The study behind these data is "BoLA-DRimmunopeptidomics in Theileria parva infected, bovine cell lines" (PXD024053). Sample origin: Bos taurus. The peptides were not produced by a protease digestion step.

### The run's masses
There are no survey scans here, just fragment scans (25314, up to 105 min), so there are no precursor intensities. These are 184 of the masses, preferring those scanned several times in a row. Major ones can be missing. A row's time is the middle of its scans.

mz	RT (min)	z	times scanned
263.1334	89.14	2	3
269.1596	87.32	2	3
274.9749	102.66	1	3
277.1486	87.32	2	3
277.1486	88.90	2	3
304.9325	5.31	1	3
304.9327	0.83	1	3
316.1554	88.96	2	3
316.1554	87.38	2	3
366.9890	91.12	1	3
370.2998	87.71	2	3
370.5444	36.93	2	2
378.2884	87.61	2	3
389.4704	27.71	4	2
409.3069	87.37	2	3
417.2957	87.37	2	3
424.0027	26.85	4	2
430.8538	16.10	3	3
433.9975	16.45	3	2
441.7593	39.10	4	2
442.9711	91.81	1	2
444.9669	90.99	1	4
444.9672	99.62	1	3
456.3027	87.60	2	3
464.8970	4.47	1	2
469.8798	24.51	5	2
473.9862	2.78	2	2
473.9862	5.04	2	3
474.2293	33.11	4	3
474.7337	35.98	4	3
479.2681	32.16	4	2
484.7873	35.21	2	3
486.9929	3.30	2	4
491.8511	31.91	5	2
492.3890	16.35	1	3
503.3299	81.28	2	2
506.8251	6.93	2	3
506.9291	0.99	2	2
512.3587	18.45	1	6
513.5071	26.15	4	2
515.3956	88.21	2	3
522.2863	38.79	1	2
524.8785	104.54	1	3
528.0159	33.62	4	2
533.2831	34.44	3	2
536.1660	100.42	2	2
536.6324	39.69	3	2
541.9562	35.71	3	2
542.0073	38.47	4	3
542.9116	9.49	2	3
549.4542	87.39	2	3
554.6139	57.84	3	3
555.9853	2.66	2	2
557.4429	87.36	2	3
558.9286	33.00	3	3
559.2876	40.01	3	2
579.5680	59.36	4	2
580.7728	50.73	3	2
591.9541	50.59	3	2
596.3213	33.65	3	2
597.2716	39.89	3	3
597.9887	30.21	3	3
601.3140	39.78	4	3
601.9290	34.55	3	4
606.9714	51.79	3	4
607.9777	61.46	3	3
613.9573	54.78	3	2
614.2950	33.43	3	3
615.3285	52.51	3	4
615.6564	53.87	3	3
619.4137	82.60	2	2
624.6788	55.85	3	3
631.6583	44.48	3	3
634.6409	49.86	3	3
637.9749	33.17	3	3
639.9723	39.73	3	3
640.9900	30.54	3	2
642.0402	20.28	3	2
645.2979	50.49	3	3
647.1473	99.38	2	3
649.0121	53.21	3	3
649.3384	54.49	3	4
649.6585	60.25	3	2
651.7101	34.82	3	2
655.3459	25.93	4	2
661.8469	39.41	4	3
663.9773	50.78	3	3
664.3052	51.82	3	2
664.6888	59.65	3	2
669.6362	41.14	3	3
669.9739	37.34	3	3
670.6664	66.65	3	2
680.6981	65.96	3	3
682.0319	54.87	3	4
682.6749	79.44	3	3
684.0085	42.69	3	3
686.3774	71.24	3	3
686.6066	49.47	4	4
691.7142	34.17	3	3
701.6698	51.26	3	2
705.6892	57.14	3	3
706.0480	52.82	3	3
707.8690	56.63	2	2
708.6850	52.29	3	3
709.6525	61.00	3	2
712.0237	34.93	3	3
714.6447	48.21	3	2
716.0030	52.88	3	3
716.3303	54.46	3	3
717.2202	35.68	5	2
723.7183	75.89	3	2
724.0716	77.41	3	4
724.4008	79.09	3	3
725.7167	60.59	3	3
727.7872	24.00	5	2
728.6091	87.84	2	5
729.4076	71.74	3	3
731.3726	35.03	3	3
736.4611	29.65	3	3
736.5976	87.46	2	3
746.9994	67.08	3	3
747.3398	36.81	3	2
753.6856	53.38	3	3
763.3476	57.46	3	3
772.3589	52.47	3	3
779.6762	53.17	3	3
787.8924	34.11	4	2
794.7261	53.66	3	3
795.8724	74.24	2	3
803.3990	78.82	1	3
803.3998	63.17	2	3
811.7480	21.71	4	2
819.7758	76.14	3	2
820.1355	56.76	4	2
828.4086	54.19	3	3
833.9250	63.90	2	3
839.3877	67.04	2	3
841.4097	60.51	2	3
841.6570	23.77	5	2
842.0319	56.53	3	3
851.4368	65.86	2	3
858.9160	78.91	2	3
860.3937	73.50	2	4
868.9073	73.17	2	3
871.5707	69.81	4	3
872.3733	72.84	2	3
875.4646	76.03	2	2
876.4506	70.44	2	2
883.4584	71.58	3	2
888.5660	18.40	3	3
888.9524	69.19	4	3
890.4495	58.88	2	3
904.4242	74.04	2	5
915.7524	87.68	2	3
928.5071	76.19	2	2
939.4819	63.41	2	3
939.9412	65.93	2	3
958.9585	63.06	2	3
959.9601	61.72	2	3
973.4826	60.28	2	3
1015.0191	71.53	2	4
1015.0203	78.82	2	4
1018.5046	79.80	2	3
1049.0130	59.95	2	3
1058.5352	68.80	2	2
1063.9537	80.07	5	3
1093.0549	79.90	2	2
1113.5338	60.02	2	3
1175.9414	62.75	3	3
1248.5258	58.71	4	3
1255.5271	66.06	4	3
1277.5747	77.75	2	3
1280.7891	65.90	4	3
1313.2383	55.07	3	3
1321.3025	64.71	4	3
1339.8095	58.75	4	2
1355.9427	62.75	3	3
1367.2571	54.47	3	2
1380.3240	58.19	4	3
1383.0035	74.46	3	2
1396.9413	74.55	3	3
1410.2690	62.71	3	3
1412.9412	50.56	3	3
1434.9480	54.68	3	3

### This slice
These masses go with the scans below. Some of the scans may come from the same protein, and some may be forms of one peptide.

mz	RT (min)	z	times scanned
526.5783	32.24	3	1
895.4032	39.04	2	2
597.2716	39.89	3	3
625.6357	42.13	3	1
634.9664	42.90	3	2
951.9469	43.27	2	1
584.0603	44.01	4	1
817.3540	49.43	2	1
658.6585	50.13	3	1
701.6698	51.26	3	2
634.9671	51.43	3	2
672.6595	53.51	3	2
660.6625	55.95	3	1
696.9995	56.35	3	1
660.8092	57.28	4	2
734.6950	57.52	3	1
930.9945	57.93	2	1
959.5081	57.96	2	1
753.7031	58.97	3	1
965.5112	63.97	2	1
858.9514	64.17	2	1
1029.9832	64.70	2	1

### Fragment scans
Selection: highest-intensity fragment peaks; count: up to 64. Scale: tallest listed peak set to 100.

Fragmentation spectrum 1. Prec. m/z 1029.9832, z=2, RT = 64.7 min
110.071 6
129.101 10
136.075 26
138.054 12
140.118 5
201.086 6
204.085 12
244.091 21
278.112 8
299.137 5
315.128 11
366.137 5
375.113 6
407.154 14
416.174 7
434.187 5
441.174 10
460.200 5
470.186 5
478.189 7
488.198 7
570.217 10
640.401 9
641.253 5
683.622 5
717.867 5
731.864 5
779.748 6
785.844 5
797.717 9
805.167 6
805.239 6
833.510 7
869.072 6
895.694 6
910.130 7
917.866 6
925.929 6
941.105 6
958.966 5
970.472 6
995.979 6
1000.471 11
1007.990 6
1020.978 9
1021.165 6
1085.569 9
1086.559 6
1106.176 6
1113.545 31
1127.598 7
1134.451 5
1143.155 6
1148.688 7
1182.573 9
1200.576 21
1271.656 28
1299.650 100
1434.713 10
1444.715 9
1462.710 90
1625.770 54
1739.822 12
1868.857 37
Shortlist:
#1 GDSDLQLDRISVYYNEAT [99%]
Source protein: Tubulin beta-5 chain (TUBB5, Q2KJD0)
Marked peaks:
- 1299.650: b12
- 1462.710: b13
- 1625.770: b14
- 1868.857: b16
- 1113.545: b10
- 1271.656: a12
- 136.075: imm(Y)
- 1200.576: b11
- 244.091: internal NE
- 407.154: internal YNE
- 1739.822: b15
- 1000.471: b9
- 315.128: internal NEA
- 570.217: internal YYNE
- 1434.713: a13
- 441.174: internal YYN
- 1182.573: b11-H2O
- 1020.978: p-H2O²⁺
- 1444.715: b13-H2O
- 278.112: internal YN
- 478.189: internal YNEA
- 488.198: b5
- 416.174: y4-H2O
- 375.113: b4
- 201.086: internal EA
- 925.929: b16-H2O²⁺
- 460.200: a5
- 434.187: y4
- 731.864: b13²⁺
- 470.186: b5-H2O

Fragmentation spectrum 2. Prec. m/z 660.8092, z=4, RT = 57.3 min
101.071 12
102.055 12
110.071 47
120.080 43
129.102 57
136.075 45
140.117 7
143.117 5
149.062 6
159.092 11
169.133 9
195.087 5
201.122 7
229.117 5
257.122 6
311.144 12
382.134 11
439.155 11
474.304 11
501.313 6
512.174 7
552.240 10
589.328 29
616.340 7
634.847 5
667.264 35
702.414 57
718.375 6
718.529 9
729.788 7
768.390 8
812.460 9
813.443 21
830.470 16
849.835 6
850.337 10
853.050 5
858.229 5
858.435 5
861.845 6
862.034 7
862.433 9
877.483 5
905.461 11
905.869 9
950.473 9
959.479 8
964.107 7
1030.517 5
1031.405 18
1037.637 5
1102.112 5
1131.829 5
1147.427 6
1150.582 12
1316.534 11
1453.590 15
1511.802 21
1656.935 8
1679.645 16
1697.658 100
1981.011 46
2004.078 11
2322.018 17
Shortlist:
#1 DEHGIDPTGTYHGDSDLQLDRISV [90%]
Source protein: Tubulin beta-5 chain (TUBB5, Q2KJD0)
Marked peaks:
- 1697.658: b16
- 702.414: y6
- 110.071: imm(H)
- 136.075: imm(Y)
- 667.264: b6
- 589.328: y5
- 813.443: y7-NH3
- 830.470: y7
- 1679.645: b16-H2O
- 101.071: imm(Q)
- 102.055: imm(E)
- 474.304: y4
- 439.155: b4
- 382.134: b3
- 552.240: b5
- 905.869: b17²⁺
- 812.460: y7-H2O
- 201.122: internal IS
- 229.117: internal ID
- 195.087: internal HG

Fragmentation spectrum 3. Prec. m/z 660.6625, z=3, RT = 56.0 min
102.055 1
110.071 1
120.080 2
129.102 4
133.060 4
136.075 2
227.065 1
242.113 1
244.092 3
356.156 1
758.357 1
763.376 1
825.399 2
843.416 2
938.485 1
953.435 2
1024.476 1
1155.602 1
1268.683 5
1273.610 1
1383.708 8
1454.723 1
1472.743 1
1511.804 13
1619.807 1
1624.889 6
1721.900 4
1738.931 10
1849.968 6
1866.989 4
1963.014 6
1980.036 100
Shortlist:
#1 EQQKLESIADMKAFVEN [90%]
Source protein: Vacuolar protein sorting-associated protein 45 (VPS45, A4FUX9)
Marked peaks:
- 1383.708: b12-H2O
- 133.060: y1
- 244.092: y2-H2O
- 843.416: b7
- 953.435: y8
- 825.399: b7-H2O
- 120.080: imm(F)
- 1454.723: b13-H2O
- 1472.743: b13
- 1024.476: y9
- 1619.807: b14
- 102.055: a1
- 1273.610: b11
- 938.485: b8-H2O

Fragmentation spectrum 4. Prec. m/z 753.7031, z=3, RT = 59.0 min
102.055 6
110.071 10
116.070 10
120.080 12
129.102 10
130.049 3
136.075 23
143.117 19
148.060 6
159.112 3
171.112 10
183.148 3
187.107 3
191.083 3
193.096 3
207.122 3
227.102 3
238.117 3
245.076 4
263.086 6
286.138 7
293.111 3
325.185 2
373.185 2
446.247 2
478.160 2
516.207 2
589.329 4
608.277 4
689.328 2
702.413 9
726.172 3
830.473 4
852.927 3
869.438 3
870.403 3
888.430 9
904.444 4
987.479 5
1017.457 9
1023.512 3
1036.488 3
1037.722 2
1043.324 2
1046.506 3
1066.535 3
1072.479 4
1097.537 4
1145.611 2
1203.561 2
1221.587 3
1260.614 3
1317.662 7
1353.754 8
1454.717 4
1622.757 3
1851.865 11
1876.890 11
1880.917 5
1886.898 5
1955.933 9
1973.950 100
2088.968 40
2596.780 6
Against scan 2, this peptide measures about 381.12 Da lighter. Shared peaks include that scan's y5, y6 and y7. Moved by the same mass: scan 2's b6 to 286.138 (b3 here).
Shortlist:
#1 GIDPTGTYHGDSDLQLDRISV [99%]
Source protein: Tubulin beta-5 chain (TUBB5, Q2KJD0)
Marked peaks:
- 1973.950: y18
- 2088.968: y19
- 136.075: imm(Y)
- 143.117: a2
- 1876.890: y17
- 110.071: imm(H)
- 171.112: b2
- 888.430: y16²⁺
- 702.413: y6
- 1955.933: y18-H2O
- 1317.662: y12
- 286.138: b3
- 987.479: y18²⁺
- 1454.717: y13
- 589.329: y5
- 830.473: y7
- 187.107: y2-H2O
- 1036.488: y19-NH3²⁺
- 1145.611: y10

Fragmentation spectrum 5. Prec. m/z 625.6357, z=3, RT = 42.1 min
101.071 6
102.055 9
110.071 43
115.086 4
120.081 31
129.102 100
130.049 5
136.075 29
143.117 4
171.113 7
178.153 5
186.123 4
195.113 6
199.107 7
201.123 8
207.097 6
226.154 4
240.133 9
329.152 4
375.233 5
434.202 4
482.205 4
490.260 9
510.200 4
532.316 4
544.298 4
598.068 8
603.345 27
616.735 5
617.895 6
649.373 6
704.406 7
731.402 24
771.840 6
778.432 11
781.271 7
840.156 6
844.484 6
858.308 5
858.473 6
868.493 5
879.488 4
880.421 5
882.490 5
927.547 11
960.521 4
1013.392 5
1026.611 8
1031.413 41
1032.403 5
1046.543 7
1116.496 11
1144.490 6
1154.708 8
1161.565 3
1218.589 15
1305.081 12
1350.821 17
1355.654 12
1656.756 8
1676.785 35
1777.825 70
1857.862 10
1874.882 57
Shortlist:
#1 PTGTYHGDSDLQLDRIS [99%]
Source protein: Tubulin beta-5 chain (TUBB5, Q2KJD0)
Marked peaks:
- 1777.825: y16
- 1874.882: p
- 110.071: imm(H)
- 1031.413: b10
- 1676.785: y15
- 136.075: imm(Y)
- 603.345: y5
- 731.402: y6
- 1218.589: y11
- 1355.654: y12
- 1116.496: a11
- 490.260: y4
- 1656.756: b15
- 201.123: y2-H2O
- 171.113: a2
- 1046.543: y9
- 199.107: b2
- 844.484: y7
- 1144.490: b11
- 101.071: imm(Q)
- 880.421: y16-H2O²⁺
- 1013.392: b10-H2O
- 375.233: y3
- 329.152: b6²⁺
- 1161.565: y10

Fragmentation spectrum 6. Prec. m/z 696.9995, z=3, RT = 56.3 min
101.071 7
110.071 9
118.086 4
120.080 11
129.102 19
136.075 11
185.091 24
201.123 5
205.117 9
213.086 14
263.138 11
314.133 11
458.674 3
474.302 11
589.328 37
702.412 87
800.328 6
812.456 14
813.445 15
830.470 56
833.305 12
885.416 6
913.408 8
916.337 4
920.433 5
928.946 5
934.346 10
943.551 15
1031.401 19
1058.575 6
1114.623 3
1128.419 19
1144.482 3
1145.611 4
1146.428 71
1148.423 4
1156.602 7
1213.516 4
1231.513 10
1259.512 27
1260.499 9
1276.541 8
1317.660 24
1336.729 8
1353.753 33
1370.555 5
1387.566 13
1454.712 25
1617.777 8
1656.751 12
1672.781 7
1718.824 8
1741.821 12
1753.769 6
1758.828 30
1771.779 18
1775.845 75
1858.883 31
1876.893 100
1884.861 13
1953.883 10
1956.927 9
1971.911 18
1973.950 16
Against scan 4, this peptide measures about 170.11 Da lighter. The peaks in common include scan 4's y5, y6, y7, y10, y12, y13, y17 and y18.
Shortlist:
#1 DPTGTYHGDSDLQLDRISV [99%]
Source protein: Tubulin beta-5 chain (TUBB5, Q2KJD0)
Marked peaks:
- 1876.893: y17
- 702.412: y6
- 1775.845: y16
- 1146.428: b11
- 830.470: y7
- 589.328: y5
- 1858.883: y17-H2O
- 1758.828: y16-NH3
- 1259.512: b12
- 1454.712: y13
- 1317.660: y12
- 185.091: a2
- 1031.401: b10
- 1128.419: b11-H2O
- 1971.911: b18
- 1771.779: b16
- 1973.950: y18
- 943.551: y8
- 813.445: y7-NH3
- 213.086: b2
- 812.456: y7-H2O
- 1387.566: b13
- 1884.861: b17
- 136.075: imm(Y)
- 314.133: b3
- 474.302: y4
- 1231.513: a12
- 1953.883: b18-H2O
- 1956.927: y18-NH3
- 205.117: y2
- 110.071: imm(H)
- 1718.824: y15
- 1617.777: y14
- 101.071: imm(Q)
- 1058.575: y9
- 1753.769: b16-H2O
- 201.123: internal IS
- 1370.555: b13-NH3
- 1145.611: y10
- 118.086: y1

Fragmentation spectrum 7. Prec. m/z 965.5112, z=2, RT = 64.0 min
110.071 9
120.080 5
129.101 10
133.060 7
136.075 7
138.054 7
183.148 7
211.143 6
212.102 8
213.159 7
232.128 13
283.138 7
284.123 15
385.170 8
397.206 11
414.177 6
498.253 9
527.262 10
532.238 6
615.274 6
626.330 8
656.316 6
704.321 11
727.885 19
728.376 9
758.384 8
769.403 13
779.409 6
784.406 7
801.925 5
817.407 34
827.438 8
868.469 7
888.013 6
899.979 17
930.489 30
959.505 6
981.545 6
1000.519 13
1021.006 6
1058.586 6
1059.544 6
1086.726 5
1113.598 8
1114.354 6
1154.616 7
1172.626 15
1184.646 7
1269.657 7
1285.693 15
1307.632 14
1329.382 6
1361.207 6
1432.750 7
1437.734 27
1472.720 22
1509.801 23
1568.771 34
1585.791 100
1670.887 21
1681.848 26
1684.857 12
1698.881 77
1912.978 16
Shortlist:
#1 IPADTFTALKNPNAMLVN [99%]
Source protein: Ras GTPase-activating-like protein IQGAP1 (IQGAP1, A0A3Q1MIB0)
Marked peaks:
- 1585.791: b15
- 1698.881: b16
- 817.407: b8
- 1568.771: b15-NH3
- 930.489: b9
- 1437.734: b14-NH3
- 1681.848: b16-NH3
- 1670.887: a16
- 727.885: b14²⁺
- 284.123: internal PAD
- 1285.693: y12
- 1172.626: b11
- 1000.519: y9
- 232.128: y2
- 397.206: b4
- 527.262: internal PNAML
- 498.253: b5
- 212.102: internal NP
- 758.384: y7
- 626.330: internal PNAMLV
- 385.170: internal PADT
- 1113.598: y10
- 133.060: y1
- 283.138: internal PNA
- 183.148: a2
- 1432.750: y13
- 1184.646: y11
- 213.159: internal LV
- 1154.616: b11-H2O
- 532.238: internal PADTF
- 414.177: internal PNAM
- 1058.586: b10
- 211.143: b2
- 120.080: imm(F)

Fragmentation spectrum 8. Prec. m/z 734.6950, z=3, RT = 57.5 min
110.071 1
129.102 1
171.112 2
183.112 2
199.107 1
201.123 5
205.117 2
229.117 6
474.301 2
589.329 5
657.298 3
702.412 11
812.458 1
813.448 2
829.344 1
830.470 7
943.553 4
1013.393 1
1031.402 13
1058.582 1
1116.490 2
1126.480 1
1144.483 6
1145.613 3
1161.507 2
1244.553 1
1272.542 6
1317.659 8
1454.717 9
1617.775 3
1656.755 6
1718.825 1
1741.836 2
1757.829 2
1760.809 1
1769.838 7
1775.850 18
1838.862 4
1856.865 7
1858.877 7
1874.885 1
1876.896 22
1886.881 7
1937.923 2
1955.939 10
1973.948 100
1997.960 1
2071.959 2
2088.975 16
Relative to scan 4, the neutral mass is about 57.02 Da lighter. The peaks in common include scan 4's y6, y7, y10, y12, y13, y17, y18 and y19. Shifted by that mass: that scan's b3 to 229.117 (b2 here).
Shortlist:
#1 IDPTGTYHGDSDLQLDRISV [99%]
Source protein: Tubulin beta-5 chain (TUBB5, Q2KJD0)
Marked peaks:
- 1973.948: y18
- 1876.896: y17
- 1775.850: y16
- 2088.975: y19
- 702.412: y6
- 1955.939: y18-H2O
- 1454.717: y13
- 1317.659: y12
- 830.470: y7
- 1858.877: y17-H2O
- 1144.483: b11
- 229.117: b2
- 589.329: y5
- 201.123: a2
- 943.553: y8
- 1617.775: y14
- 1145.613: y10
- 657.298: internal PTGTYH
- 474.301: y4
- 1116.490: a11
- 1757.829: y16-H2O
- 813.448: y7-NH3
- 2071.959: y19-NH3
- 205.117: y2
- 171.112: internal PT-CO
- 199.107: internal PT
- 110.071: imm(H)
- 1058.582: y9
- 812.458: y7-H2O
- 1126.480: b11-H2O
- 1997.960: b18
- 1718.825: y15

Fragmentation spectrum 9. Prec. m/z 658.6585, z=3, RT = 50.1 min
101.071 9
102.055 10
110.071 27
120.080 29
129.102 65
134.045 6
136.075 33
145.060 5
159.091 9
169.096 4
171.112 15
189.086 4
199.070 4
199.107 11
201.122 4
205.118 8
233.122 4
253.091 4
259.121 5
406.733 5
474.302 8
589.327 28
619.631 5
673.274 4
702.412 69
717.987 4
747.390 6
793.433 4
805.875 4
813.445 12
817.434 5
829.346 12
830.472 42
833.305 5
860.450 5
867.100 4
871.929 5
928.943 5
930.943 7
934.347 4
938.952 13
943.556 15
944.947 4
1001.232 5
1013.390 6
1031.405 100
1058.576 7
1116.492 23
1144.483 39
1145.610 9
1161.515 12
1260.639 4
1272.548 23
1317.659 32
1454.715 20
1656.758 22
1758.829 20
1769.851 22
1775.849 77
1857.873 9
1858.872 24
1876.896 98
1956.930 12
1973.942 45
Compared with scan 5, this peptide measures about 99.07 Da heavier. Recurring here: that scan's b2, b10, b11 and b15. Moved by the same mass: scan 5's y3 to 474.302 (y4 here), y4 to 589.327 (y5 here), y5 to 702.412 (y6 here), y6 to 830.472 (y7 here), y7 to 943.556 (y8 here).
Shortlist:
#1 PTGTYHGDSDLQLDRISV [99%]
Source protein: Tubulin beta-5 chain (TUBB5, Q2KJD0)
Marked peaks:
- 1031.405: b10
- 1876.896: y17
- 1775.849: y16
- 702.412: y6
- 1973.942: p
- 830.472: y7
- 1144.483: b11
- 136.075: imm(Y)
- 1317.659: y12
- 589.327: y5
- 110.071: imm(H)
- 1858.872: y17-H2O
- 1116.492: a11
- 1272.548: b12
- 1769.851: b16
- 1656.758: b15
- 1454.715: y13
- 1758.829: y16-NH3
- 171.112: a2
- 943.556: y8
- 938.952: y17²⁺
- 829.346: b8
- 813.445: y7-NH3
- 199.107: b2
- 101.071: imm(Q)
- 1145.610: y10
- 474.302: y4
- 205.118: y2
- 1058.576: y9
- 1013.390: b10-H2O
- 928.943: b17²⁺
- 406.733: y7-H2O²⁺
- 201.122: internal IS
- 1260.639: y11

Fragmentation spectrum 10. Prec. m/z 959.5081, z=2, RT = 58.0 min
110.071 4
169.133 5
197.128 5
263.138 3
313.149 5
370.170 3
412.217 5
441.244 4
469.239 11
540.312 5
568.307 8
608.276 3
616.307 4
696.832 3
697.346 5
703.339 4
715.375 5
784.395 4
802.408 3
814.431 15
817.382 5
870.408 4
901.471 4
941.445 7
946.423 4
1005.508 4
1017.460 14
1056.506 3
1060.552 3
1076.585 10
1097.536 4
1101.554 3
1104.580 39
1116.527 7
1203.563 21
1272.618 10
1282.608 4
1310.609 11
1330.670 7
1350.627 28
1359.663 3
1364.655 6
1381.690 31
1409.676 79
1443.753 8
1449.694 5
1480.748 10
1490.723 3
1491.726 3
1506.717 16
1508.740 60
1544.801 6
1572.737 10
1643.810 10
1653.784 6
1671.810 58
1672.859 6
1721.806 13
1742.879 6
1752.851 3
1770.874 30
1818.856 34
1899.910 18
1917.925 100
Shortlist:
#1 GSQQYRALTVPELTQQV [90%]
Source protein: Tubulin beta-5 chain (TUBB5, Q2KJD0)
Marked peaks:
- 1104.580: b10
- 814.431: y7
- 1076.585: a10
- 1443.753: b13
- 1330.670: b12
- 1672.859: b15
- 1544.801: b14
- 1005.508: b9
Probable co-eluting peptide: VPSQGVFSVAENGHVYVE (2+), giving b2 197.128, b4 412.217, b5 469.239, b6 568.307, y6 703.339, b7 715.375, b8 802.408, y7 817.382, b9 901.471, y8 946.423, y9 1017.460, b11 1101.554, y10 1116.527, y11 1203.563, b13 1272.618, y12 1350.627, b14 1409.676, y13 1449.694, y14 1506.717, b15 1508.740, b16 1671.810, y16 1721.806, b17 1770.874, y17 1818.856

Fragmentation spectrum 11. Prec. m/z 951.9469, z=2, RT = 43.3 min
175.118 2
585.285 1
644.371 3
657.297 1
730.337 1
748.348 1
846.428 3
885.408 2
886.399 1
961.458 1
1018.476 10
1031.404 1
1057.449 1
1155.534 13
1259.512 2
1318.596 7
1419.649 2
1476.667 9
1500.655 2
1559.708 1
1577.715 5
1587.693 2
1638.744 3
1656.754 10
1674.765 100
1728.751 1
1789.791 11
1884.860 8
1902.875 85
Compared with scan 8, this peptide measures about 299.18 Da lighter. Shifted by that mass: scan 8's y4 to 175.118 (y1 here), y8 to 644.371 (y5 here), y10 to 846.428 (y7 here), y12 to 1018.476 (y9 here), y13 to 1155.534 (y10 here).
Shortlist:
#1 IDPTGTYHGDSDLQLDR [99%]
Source protein: Tubulin beta-5 chain (TUBB5, Q2KJD0)
Marked peaks:
- 1674.765: y15
- 1902.875: p
- 1155.534: y10
- 1789.791: y16
- 1018.476: y9
- 1656.754: y15-H2O
- 1476.667: y13
- 1318.596: y11
- 1577.715: y14
- 644.371: y5
- 846.428: y7
- 1419.649: y12
- 175.118: y1
- 1500.655: b14
- 885.408: b8
- 1259.512: b12
- 1559.708: y14-H2O
- 961.458: y8
- 657.297: internal PTGTYH
- 1728.751: b16
- 748.348: b7
- 886.399: y16-H2O²⁺
- 585.285: b6
- 730.337: b7-H2O
- 1057.449: b10

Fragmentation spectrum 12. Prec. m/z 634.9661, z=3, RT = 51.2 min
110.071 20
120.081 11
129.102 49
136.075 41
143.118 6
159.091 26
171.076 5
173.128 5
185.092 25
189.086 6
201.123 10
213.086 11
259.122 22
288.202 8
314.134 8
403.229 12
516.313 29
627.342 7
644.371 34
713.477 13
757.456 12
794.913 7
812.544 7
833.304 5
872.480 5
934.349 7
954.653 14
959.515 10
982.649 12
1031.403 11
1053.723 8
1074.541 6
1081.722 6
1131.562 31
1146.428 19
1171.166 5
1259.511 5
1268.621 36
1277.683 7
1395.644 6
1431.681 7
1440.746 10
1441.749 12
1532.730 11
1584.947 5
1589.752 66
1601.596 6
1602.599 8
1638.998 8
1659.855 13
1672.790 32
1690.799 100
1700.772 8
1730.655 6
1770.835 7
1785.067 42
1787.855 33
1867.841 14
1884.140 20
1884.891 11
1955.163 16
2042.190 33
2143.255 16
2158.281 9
Compared with scan 6, this peptide measures about 186.10 Da lighter. Shared peaks include scan 6's b2, b3, b10, b11 and b12. Moved by the same mass: scan 6's y4 to 288.202 (y2 here), y5 to 403.229 (y3 here), y6 to 516.313 (y4 here), y7 to 644.371 (y5 here), y8 to 757.456 (y6 here).
Shortlist:
#1 DPTGTYHGDSDLQLDRI [99%]
Source protein: Tubulin beta-5 chain (TUBB5, Q2KJD0)
Marked peaks:
- 1690.799: y15
- 1589.752: y14
- 136.075: imm(Y)
- 1268.621: y11
- 644.371: y5
- 1787.855: y16
- 1672.790: y15-H2O
- 1131.562: y10
- 516.313: y4
- 185.092: a2
- 110.071: imm(H)
- 1146.428: b11
- 757.456: y6
- 403.229: y3
- 213.086: b2
- 1532.730: y13
- 1031.403: b10
- 959.515: y8
- 288.202: y2
- 314.134: b3
- 1770.835: y16-NH3
- 1431.681: y12
- 627.342: y5-NH3
- 1074.541: y9
- 872.480: y7
- 1259.511: b12

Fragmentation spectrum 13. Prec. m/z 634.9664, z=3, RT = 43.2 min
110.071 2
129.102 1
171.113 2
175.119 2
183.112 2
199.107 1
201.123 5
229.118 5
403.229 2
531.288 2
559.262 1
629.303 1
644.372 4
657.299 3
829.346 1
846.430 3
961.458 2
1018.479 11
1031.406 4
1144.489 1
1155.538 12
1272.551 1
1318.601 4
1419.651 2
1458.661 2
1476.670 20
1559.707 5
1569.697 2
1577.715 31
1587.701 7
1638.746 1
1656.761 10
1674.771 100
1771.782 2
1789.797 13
The same neutral mass as scan 11, in a different charge state and at about the same time. Recurring here: scan 11's y9, y10, y11, y12, y13, y14, y15 and y16.
Shortlist:
#1 IDPTGTYHGDSDLQLDR [99%]
Source protein: Tubulin beta-5 chain (TUBB5, Q2KJD0)
Marked peaks:
- 1674.771: y15
- 1577.715: y14
- 1476.670: y13
- 1789.797: y16
- 1155.538: y10
- 1018.479: y9
- 1656.761: y15-H2O
- 1559.707: y14-H2O
- 229.118: b2
- 201.123: a2
- 1318.601: y11
- 644.372: y5
- 657.299: internal PTGTYH
- 846.430: y7
- 1419.651: y12
- 1771.782: y16-H2O
- 175.119: y1
- 961.458: y8
- 110.071: imm(H)
- 531.288: y4
- 1458.661: y13-H2O
- 171.113: internal PT-CO
- 403.229: y3
- 199.107: internal PT
- 1144.489: b11

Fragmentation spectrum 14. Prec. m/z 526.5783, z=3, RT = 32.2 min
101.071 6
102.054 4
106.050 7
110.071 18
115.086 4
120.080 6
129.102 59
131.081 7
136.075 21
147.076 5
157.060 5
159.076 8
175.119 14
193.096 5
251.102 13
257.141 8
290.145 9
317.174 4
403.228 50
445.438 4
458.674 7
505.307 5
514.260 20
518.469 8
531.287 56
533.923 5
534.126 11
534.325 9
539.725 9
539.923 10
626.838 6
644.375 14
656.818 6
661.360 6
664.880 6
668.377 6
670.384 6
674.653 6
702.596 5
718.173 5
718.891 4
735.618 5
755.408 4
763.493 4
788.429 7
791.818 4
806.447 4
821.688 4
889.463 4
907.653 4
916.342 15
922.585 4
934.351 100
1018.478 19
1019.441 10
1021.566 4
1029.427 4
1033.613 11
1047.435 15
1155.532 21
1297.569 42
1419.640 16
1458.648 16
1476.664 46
Compared with scan 13, the neutral mass is about 325.16 Da lighter. The peaks in common include that scan's y1, y3, y4, y5, y9, y10, y12 and y13.
Shortlist:
#1 TGTYHGDSDLQLDR [99%]
Source protein: Tubulin beta-5 chain (TUBB5, Q2KJD0)
Marked peaks:
- 934.351: b9
- 531.287: y4
- 403.228: y3
- 1476.664: y13
- 1155.532: y10
- 136.075: imm(Y)
- 514.260: y4-NH3
- 1018.478: y9
- 110.071: imm(H)
- 1419.640: y12
- 1458.648: y13-H2O
- 916.342: b9-H2O
- 1047.435: b10
- 644.375: y5
- 175.119: y1
- 1019.441: a10
- 290.145: y2
- 159.076: b2
- 257.141: y4-H2O²⁺
- 458.674: b9-H2O²⁺
- 131.081: a2
- 101.071: imm(Q)
- 1029.427: b10-H2O

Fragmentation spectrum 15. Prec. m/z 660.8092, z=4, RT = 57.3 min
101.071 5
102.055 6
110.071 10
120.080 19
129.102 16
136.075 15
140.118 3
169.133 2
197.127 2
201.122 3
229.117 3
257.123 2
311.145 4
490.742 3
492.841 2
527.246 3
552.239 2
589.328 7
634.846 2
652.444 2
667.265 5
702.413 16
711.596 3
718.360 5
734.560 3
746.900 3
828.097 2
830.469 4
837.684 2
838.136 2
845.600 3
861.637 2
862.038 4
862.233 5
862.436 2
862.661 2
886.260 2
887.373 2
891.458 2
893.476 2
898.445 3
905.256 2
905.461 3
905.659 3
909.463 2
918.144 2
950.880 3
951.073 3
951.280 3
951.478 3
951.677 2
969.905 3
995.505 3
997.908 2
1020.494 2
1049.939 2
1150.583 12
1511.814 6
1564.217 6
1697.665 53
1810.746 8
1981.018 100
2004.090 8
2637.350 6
Same precursor as scan 2 and at about the same time. Shared peaks include scan 2's b5, b6, b16, y5, y6 and y7.
Shortlist:
#1 DEHGIDPTGTYHGDSDLQLDRISV [90%]
Source protein: Tubulin beta-5 chain (TUBB5, Q2KJD0)
Marked peaks:
- 1697.665: b16
- 702.413: y6
- 136.075: imm(Y)
- 110.071: imm(H)
- 1810.746: b17
- 589.328: y5
- 102.055: imm(E)
- 101.071: imm(Q)
- 667.265: b6
- 830.469: y7
- 969.905: b18²⁺
- 552.239: b5

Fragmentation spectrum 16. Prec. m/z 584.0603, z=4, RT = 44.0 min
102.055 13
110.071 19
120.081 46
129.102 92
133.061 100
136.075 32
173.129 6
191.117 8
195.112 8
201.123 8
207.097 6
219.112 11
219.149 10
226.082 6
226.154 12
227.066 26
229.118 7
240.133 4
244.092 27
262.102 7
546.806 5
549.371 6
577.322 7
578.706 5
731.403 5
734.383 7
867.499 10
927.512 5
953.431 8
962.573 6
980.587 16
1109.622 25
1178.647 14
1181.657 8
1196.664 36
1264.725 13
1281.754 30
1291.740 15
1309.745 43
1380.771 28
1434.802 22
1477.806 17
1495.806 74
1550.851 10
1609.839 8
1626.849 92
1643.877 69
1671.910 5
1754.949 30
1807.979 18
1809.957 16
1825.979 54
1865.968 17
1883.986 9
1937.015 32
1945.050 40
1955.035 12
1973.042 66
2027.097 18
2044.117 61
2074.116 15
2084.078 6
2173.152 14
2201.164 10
Against scan 3, this peptide measures about 353.25 Da heavier. Shared peaks include that scan's y1 and y8. Moved by the same mass: that scan's b7 to 1196.664 (b10 here), b11 to 1626.849 (b14 here), b13 to 1825.979 (b16 here), b14 to 1973.042 (b17 here).
Shortlist:
#1 KPKEQQKLESIADMKAFVEN [99%]
Source protein: Vacuolar protein sorting-associated protein 45 (VPS45, A4FUX9)
Marked peaks:
- 133.061: y1
- 1626.849: b14
- 1495.806: b13
- 1973.042: b17
- 1825.979: b16
- 120.081: imm(F)
- 1309.745: b11
- 1945.050: a17
- 1196.664: b10
- 1281.754: a11
- 1754.949: b15
- 1380.771: b12
- 244.092: y2-H2O
- 1109.622: b9
- 1807.979: b16-H2O
- 1477.806: b13-H2O
- 980.587: b8
- 1291.740: b11-H2O
- 2173.152: a19
- 1178.647: b10-H2O
- 102.055: imm(E)
- 1955.035: b17-H2O
- 226.154: b2
- 219.112: internal AF
- 2201.164: b19
- 867.499: b7
- 1609.839: b14-NH3
- 953.431: y8
- 191.117: internal AF-CO
- 201.123: internal SI
- 229.118: internal VE
- 734.383: b19³⁺
- 262.102: y2
- 173.129: internal SI-CO
- 962.573: b8-H2O
- 546.806: b9-NH3²⁺

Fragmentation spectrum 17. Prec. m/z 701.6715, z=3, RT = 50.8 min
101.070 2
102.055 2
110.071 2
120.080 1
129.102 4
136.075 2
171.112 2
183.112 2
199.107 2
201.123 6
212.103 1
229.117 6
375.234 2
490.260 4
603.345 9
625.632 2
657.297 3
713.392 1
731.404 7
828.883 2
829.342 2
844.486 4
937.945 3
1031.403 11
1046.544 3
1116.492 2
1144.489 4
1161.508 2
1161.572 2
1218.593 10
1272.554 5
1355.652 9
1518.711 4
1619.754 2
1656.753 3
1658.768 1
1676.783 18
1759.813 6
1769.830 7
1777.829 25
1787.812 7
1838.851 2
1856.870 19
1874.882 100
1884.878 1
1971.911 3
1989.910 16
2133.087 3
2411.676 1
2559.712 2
Compared with scan 8, this peptide measures about 99.07 Da lighter. The peaks in common include that scan's b2 and b11. Moved by the same mass: scan 8's y4 to 375.234 (y3 here), y5 to 490.260 (y4 here), y6 to 603.345 (y5 here), y7 to 731.404 (y6 here), y8 to 844.486 (y7 here).
Shortlist:
#1 IDPTGTYHGDSDLQLDRIS [99%]
Source protein: Tubulin beta-5 chain (TUBB5, Q2KJD0)
Marked peaks:
- 1874.882: y17
- 1777.829: y16
- 1856.870: y17-H2O
- 1676.783: y15
- 1989.910: y18
- 1218.593: y11
- 1355.652: y12
- 603.345: y5
- 731.404: y6
- 1759.813: y16-H2O
- 229.117: b2
- 201.123: a2
- 490.260: y4
- 1518.711: y13
- 1144.489: b11
- 844.486: y7
- 657.297: internal PTGTYH
- 937.945: y17²⁺
- 1971.911: y18-H2O
- 1046.544: y9
- 625.632: y17³⁺
- 1116.492: a11
- 199.107: internal PT
- 375.234: y3
- 101.070: imm(Q)
- 171.112: internal PT-CO
- 1619.754: y14
- 1161.572: y10
- 136.075: imm(Y)
- 110.071: imm(H)
- 1658.768: y15-H2O
- 1884.878: b17
- 713.392: y6-H2O

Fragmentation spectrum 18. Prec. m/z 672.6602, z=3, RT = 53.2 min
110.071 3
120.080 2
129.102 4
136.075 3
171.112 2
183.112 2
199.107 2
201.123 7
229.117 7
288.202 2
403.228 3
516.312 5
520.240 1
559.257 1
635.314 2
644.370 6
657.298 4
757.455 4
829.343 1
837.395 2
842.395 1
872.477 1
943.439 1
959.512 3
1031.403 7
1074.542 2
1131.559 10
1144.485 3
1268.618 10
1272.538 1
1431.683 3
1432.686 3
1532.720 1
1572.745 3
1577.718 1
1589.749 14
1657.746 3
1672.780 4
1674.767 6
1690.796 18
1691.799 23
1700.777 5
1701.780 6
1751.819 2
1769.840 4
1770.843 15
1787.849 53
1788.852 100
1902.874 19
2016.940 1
Relative to scan 17, this peptide measures about 87.03 Da lighter. Shared peaks include scan 17's b2 and b11. Shifted by that mass: scan 17's y3 to 288.202 (y2 here), y4 to 403.228 (y3 here), y5 to 516.312 (y4 here), y6 to 644.370 (y5 here), y7 to 757.455 (y6 here).
Shortlist:
#1 IDPTGTYHGDSDLQLDRI [99%]
Source protein: Tubulin beta-5 chain (TUBB5, Q2KJD0)
Marked peaks:
- 1788.852: y16+i
- 1787.849: y16
- 1691.799: y15+i
- 1902.874: y17
- 1690.796: y15
- 1589.749: y14
- 1131.559: y10
- 1268.618: y11
- 229.117: b2
- 201.123: a2
- 644.370: y5
- 516.312: y4
- 1769.840: y16-H2O
- 757.455: y6
- 657.298: internal PTGTYH
- 1672.780: y15-H2O
- 959.512: y8
- 136.075: imm(Y)
- 1432.686: y12+i
- 110.071: imm(H)
- 1431.683: y12
- 403.228: y3
- 1144.485: b11
- 288.202: y2
- 199.107: internal PT
- 171.112: internal PT-CO
- 837.395: y15-NH3²⁺
- 1074.542: y9
- 1532.720: y13
- 872.477: y7
- 520.240: internal PTGTY

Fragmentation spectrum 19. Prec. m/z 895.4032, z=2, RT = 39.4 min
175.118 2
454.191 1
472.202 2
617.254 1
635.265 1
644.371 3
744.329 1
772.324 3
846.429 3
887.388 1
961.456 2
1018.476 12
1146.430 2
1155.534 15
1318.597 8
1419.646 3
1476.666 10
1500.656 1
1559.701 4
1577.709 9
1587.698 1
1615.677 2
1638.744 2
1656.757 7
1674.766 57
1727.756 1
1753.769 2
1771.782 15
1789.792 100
Against scan 12, the neutral mass is about 113.08 Da lighter. The peaks in common include that scan's b11. Shifted by that mass: that scan's y2 to 175.118 (y1 here), y6 to 644.371 (y5 here), y8 to 846.429 (y7 here), y9 to 961.456 (y8 here), y10 to 1018.476 (y9 here).
Shortlist:
#1 DPTGTYHGDSDLQLDR [99%]
Source protein: Tubulin beta-5 chain (TUBB5, Q2KJD0)
Marked peaks:
- 1789.792: p
- 1674.766: y15
- 1155.534: y10
- 1018.476: y9
- 1476.666: y13
- 1577.709: y14
- 1318.597: y11
- 1656.757: y15-H2O
- 1559.701: y14-H2O
- 1419.646: y12
- 644.371: y5
- 772.324: b7
- 846.429: y7
- 175.118: y1
- 1146.430: b11
- 1615.677: b15
- 961.456: y8
- 472.202: b5
- 635.265: b6
- 744.329: a7
- 617.254: b6-H2O
- 1500.656: b14
- 454.191: b5-H2O

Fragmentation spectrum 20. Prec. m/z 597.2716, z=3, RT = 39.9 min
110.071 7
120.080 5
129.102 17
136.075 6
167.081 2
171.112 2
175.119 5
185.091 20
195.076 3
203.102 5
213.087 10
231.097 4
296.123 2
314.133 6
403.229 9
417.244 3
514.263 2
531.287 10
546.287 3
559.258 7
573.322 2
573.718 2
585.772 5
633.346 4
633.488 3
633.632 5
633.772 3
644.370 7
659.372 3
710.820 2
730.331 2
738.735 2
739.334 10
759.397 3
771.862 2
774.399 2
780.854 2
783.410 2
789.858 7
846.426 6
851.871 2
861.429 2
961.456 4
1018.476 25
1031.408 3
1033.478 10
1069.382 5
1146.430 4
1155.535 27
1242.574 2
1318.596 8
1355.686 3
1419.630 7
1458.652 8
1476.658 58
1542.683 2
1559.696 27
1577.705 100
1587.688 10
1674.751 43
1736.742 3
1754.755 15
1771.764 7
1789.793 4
The same neutral mass as scan 19, at another charge. Shared peaks include that scan's y5, y7, y8, y9, y10, y11, y13 and y14.
Shortlist:
#1 DPTGTYHGDSDLQLDR [99%]
Source protein: Tubulin beta-5 chain (TUBB5, Q2KJD0)
Marked peaks:
- 1577.705: y14
- 1476.658: y13
- 1155.535: y10
- 1559.696: y14-H2O
- 1018.476: y9
- 185.091: a2
- 213.087: b2
- 531.287: y4
- 403.229: y3
- 1458.652: y13-H2O
- 1318.596: y11
- 110.071: imm(H)
- 644.370: y5
- 846.426: y7
- 136.075: imm(Y)
- 314.133: b3
- 175.119: y1
- 1789.793: p
- 961.456: y8
- 1146.430: b11
- 1031.408: b10
- 195.076: b2-H2O
- 759.397: y6
- 573.718: b11²⁺
- 296.123: b3-H2O
- 514.263: y4-NH3
- 780.854: y14-NH3²⁺

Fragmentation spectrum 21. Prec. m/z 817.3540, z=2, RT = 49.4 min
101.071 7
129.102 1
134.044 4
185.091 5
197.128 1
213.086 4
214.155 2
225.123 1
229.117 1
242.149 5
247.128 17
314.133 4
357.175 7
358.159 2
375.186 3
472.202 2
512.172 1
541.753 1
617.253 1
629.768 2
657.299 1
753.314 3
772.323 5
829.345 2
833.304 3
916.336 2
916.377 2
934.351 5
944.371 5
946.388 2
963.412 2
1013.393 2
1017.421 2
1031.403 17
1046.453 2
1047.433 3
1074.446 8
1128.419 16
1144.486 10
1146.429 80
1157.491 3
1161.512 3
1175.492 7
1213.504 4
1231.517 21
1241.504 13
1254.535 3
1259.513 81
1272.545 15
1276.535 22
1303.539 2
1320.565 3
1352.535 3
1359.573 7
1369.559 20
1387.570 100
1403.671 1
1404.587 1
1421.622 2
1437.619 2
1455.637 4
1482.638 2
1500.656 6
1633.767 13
Compared with scan 19, the neutral mass is about 156.10 Da lighter. Recurring here: scan 19's b5, b7, b11 and b14. Moved by the same mass: scan 19's y13 to 1320.565 (y12 here), y14 to 1421.622 (y13 here).
Shortlist:
#1 DPTGTYHGDSDLQLD [99%]
Source protein: Tubulin beta-5 chain (TUBB5, Q2KJD0)
Marked peaks:
- 1387.570: b13
- 1259.513: b12
- 1146.429: b11
- 1231.517: a12
- 1369.559: b13-H2O
- 247.128: y2
- 1031.403: b10
- 1128.419: b11-H2O
- 1241.504: b12-H2O
- 1144.486: y10-H2O
- 1359.573: a13
- 101.071: imm(Q)
- 357.175: y3-H2O
- 1500.656: b14
- 242.149: internal LQ
- 185.091: a2
- 944.371: b9
- 772.323: b7
- 314.133: b3
- 213.086: b2
- 134.044: y1
- 1320.565: y12
- 375.186: y3
- 829.345: b8
- 916.377: a9
- 1421.622: y13
- 1013.393: b10-H2O
- 214.155: internal LQ-CO
- 1303.539: y12-NH3
- 1482.638: b14-H2O
- 472.202: b5
- 358.159: y3-NH3
- 657.299: internal PTGTYH
- 229.117: y2-H2O
- 617.253: b6-H2O
- 1404.587: y13-NH3

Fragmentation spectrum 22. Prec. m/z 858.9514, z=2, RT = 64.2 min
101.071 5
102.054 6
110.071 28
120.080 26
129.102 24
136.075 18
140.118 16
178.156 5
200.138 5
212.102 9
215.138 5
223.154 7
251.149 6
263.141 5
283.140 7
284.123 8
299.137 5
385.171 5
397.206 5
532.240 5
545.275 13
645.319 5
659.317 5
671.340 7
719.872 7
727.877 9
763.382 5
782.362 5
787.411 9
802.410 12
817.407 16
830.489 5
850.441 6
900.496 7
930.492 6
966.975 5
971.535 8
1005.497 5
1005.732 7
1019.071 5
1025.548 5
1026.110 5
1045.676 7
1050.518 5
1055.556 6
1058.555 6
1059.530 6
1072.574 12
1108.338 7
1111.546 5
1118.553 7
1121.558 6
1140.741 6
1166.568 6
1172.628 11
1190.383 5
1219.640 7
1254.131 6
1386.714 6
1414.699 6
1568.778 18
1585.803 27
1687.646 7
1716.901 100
Against scan 7, the neutral mass is about 213.12 Da lighter. Shared peaks include that scan's b4, b8, b9, b11, b14²⁺ and b15. Shifted by that mass: scan 7's y7 to 545.275 (y5 here), y9 to 787.411 (y7 here), y10 to 900.496 (y8 here), y11 to 971.535 (y9 here), y12 to 1072.574 (y10 here).
Shortlist:
#1 IPADTFTALKNPNAML [99%]
Source protein: Ras GTPase-activating-like protein IQGAP1 (IQGAP1, A0A3Q1MIB0)
Marked peaks:
- 1716.901: p
- 1585.803: b15
- 120.080: imm(F)
- 1568.778: b15-NH3
- 817.407: b8
- 545.275: y5
- 1072.574: y10
- 802.410: y15²⁺
- 1172.628: b11
- 787.411: y7
- 727.877: b14²⁺
- 284.123: internal PAD
- 971.535: y9
- 1219.640: y11
- 283.140: internal PNA
- 900.496: y8
- 1055.556: y10-NH3
- 850.441: p-NH3²⁺
- 930.492: b9
- 397.206: b4
- 385.171: internal PADT
- 263.141: y2
- 659.317: y6
- 645.319: b6
- 532.240: internal PADTF

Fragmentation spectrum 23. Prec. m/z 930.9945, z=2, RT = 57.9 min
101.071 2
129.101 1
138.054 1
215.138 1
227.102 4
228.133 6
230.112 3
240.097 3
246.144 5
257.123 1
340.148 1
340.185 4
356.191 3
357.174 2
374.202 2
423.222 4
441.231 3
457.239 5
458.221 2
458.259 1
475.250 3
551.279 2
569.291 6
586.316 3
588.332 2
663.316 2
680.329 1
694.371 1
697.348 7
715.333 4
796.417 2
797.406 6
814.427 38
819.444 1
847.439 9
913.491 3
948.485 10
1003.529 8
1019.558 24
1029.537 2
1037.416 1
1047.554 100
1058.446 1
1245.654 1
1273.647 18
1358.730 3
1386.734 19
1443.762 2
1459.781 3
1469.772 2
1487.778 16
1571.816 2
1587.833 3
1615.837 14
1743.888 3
Relative to scan 10, this peptide measures about 57.03 Da lighter. The peaks in common include that scan's y7. Shifted by that mass: scan 10's b9 to 948.485 (b8 here), b10 to 1047.554 (b9 here), b12 to 1273.647 (b11 here), b13 to 1386.734 (b12 here), b14 to 1487.778 (b13 here).
Shortlist:
#1 SQQYRALTVPELTQQV [99%]
Source protein: Tubulin beta-5 chain (TUBB5, Q2KJD0)
Marked peaks:
- 1047.554: b9
- 814.427: y7
- 1019.558: a9
- 1386.734: b12
- 1273.647: b11
- 1487.778: b13
- 1615.837: b14
- 948.485: b8
- 847.439: b7
- 697.348: internal PELTQQ
- 569.291: internal PELTQ
- 797.406: y7-NH3
- 228.133: y2-H2O
- 246.144: y2
- 457.239: y4-H2O
- 340.185: internal PEL
- 227.102: internal PE
- 913.491: y8
- 441.231: internal PELT
- 1358.730: a12
- 1459.781: a13
- 1743.888: b15
- 356.191: y3-H2O
- 230.112: internal TQ
- 1587.833: a14
- 475.250: y4
- 374.202: y3
- 1469.772: b13-H2O
- 796.417: y7-H2O
- 357.174: y3-NH3
- 663.316: b5
- 101.071: imm(Q)
- 588.332: y5
- 1029.537: b9-H2O
- 458.221: y4-NH3
- 819.444: a7
- 1245.654: a11
- 257.123: internal QQ
- 215.138: internal LT

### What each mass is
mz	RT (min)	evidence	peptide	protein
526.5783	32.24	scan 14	TGTYHGDSDLQLDR	TUBB5
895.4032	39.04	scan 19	DPTGTYHGDSDLQLDR	TUBB5
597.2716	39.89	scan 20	DPTGTYHGDSDLQLDR	TUBB5
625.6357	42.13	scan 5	PTGTYHGDSDLQLDRIS	TUBB5
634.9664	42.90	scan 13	IDPTGTYHGDSDLQLDR	TUBB5
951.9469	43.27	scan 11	IDPTGTYHGDSDLQLDR	TUBB5
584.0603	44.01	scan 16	KPKEQQKLESIADMKAFVEN	VPS45
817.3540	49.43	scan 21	DPTGTYHGDSDLQLD	TUBB5
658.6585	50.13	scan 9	PTGTYHGDSDLQLDRISV	TUBB5
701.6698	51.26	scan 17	IDPTGTYHGDSDLQLDRIS	TUBB5
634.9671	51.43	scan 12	DPTGTYHGDSDLQLDRI	TUBB5
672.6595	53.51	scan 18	IDPTGTYHGDSDLQLDRI	TUBB5
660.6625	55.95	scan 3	EQQKLESIADMKAFVEN	VPS45
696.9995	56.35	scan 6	DPTGTYHGDSDLQLDRISV	TUBB5
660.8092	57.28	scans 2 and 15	DEHGIDPTGTYHGDSDLQLDRISV	TUBB5
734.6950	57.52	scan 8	IDPTGTYHGDSDLQLDRISV	TUBB5
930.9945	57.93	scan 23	SQQYRALTVPELTQQV	TUBB5
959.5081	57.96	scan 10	GSQQYRALTVPELTQQV	TUBB5
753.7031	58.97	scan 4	GIDPTGTYHGDSDLQLDRISV	TUBB5
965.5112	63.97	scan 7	IPADTFTALKNPNAMLVN	IQGAP1
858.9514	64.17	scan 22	IPADTFTALKNPNAML	IQGAP1
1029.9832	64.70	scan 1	GDSDLQLDRISVYYNEAT	TUBB5

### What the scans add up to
- Scans 1, 2, 4, 5, 6, 8, 9, 10, 11, 12, 13, 14, 15, 17, 18, 19, 20, 21 and 23: 16 peptides of Tubulin beta-5 chain (TUBB5, Q2KJD0). These scans cover residues 26-55 and 277-293 of its 444 residues.
- Scans 3 and 16: 2 peptides of Vacuolar protein sorting-associated protein 45 (VPS45, A4FUX9). These scans cover residues 298-317 of its 570 residues.
- Scans 7 and 22: 2 peptides of Ras GTPase-activating-like protein IQGAP1 (IQGAP1, A0A3Q1MIB0). These scans cover residues 232-249 of its 1657 residues.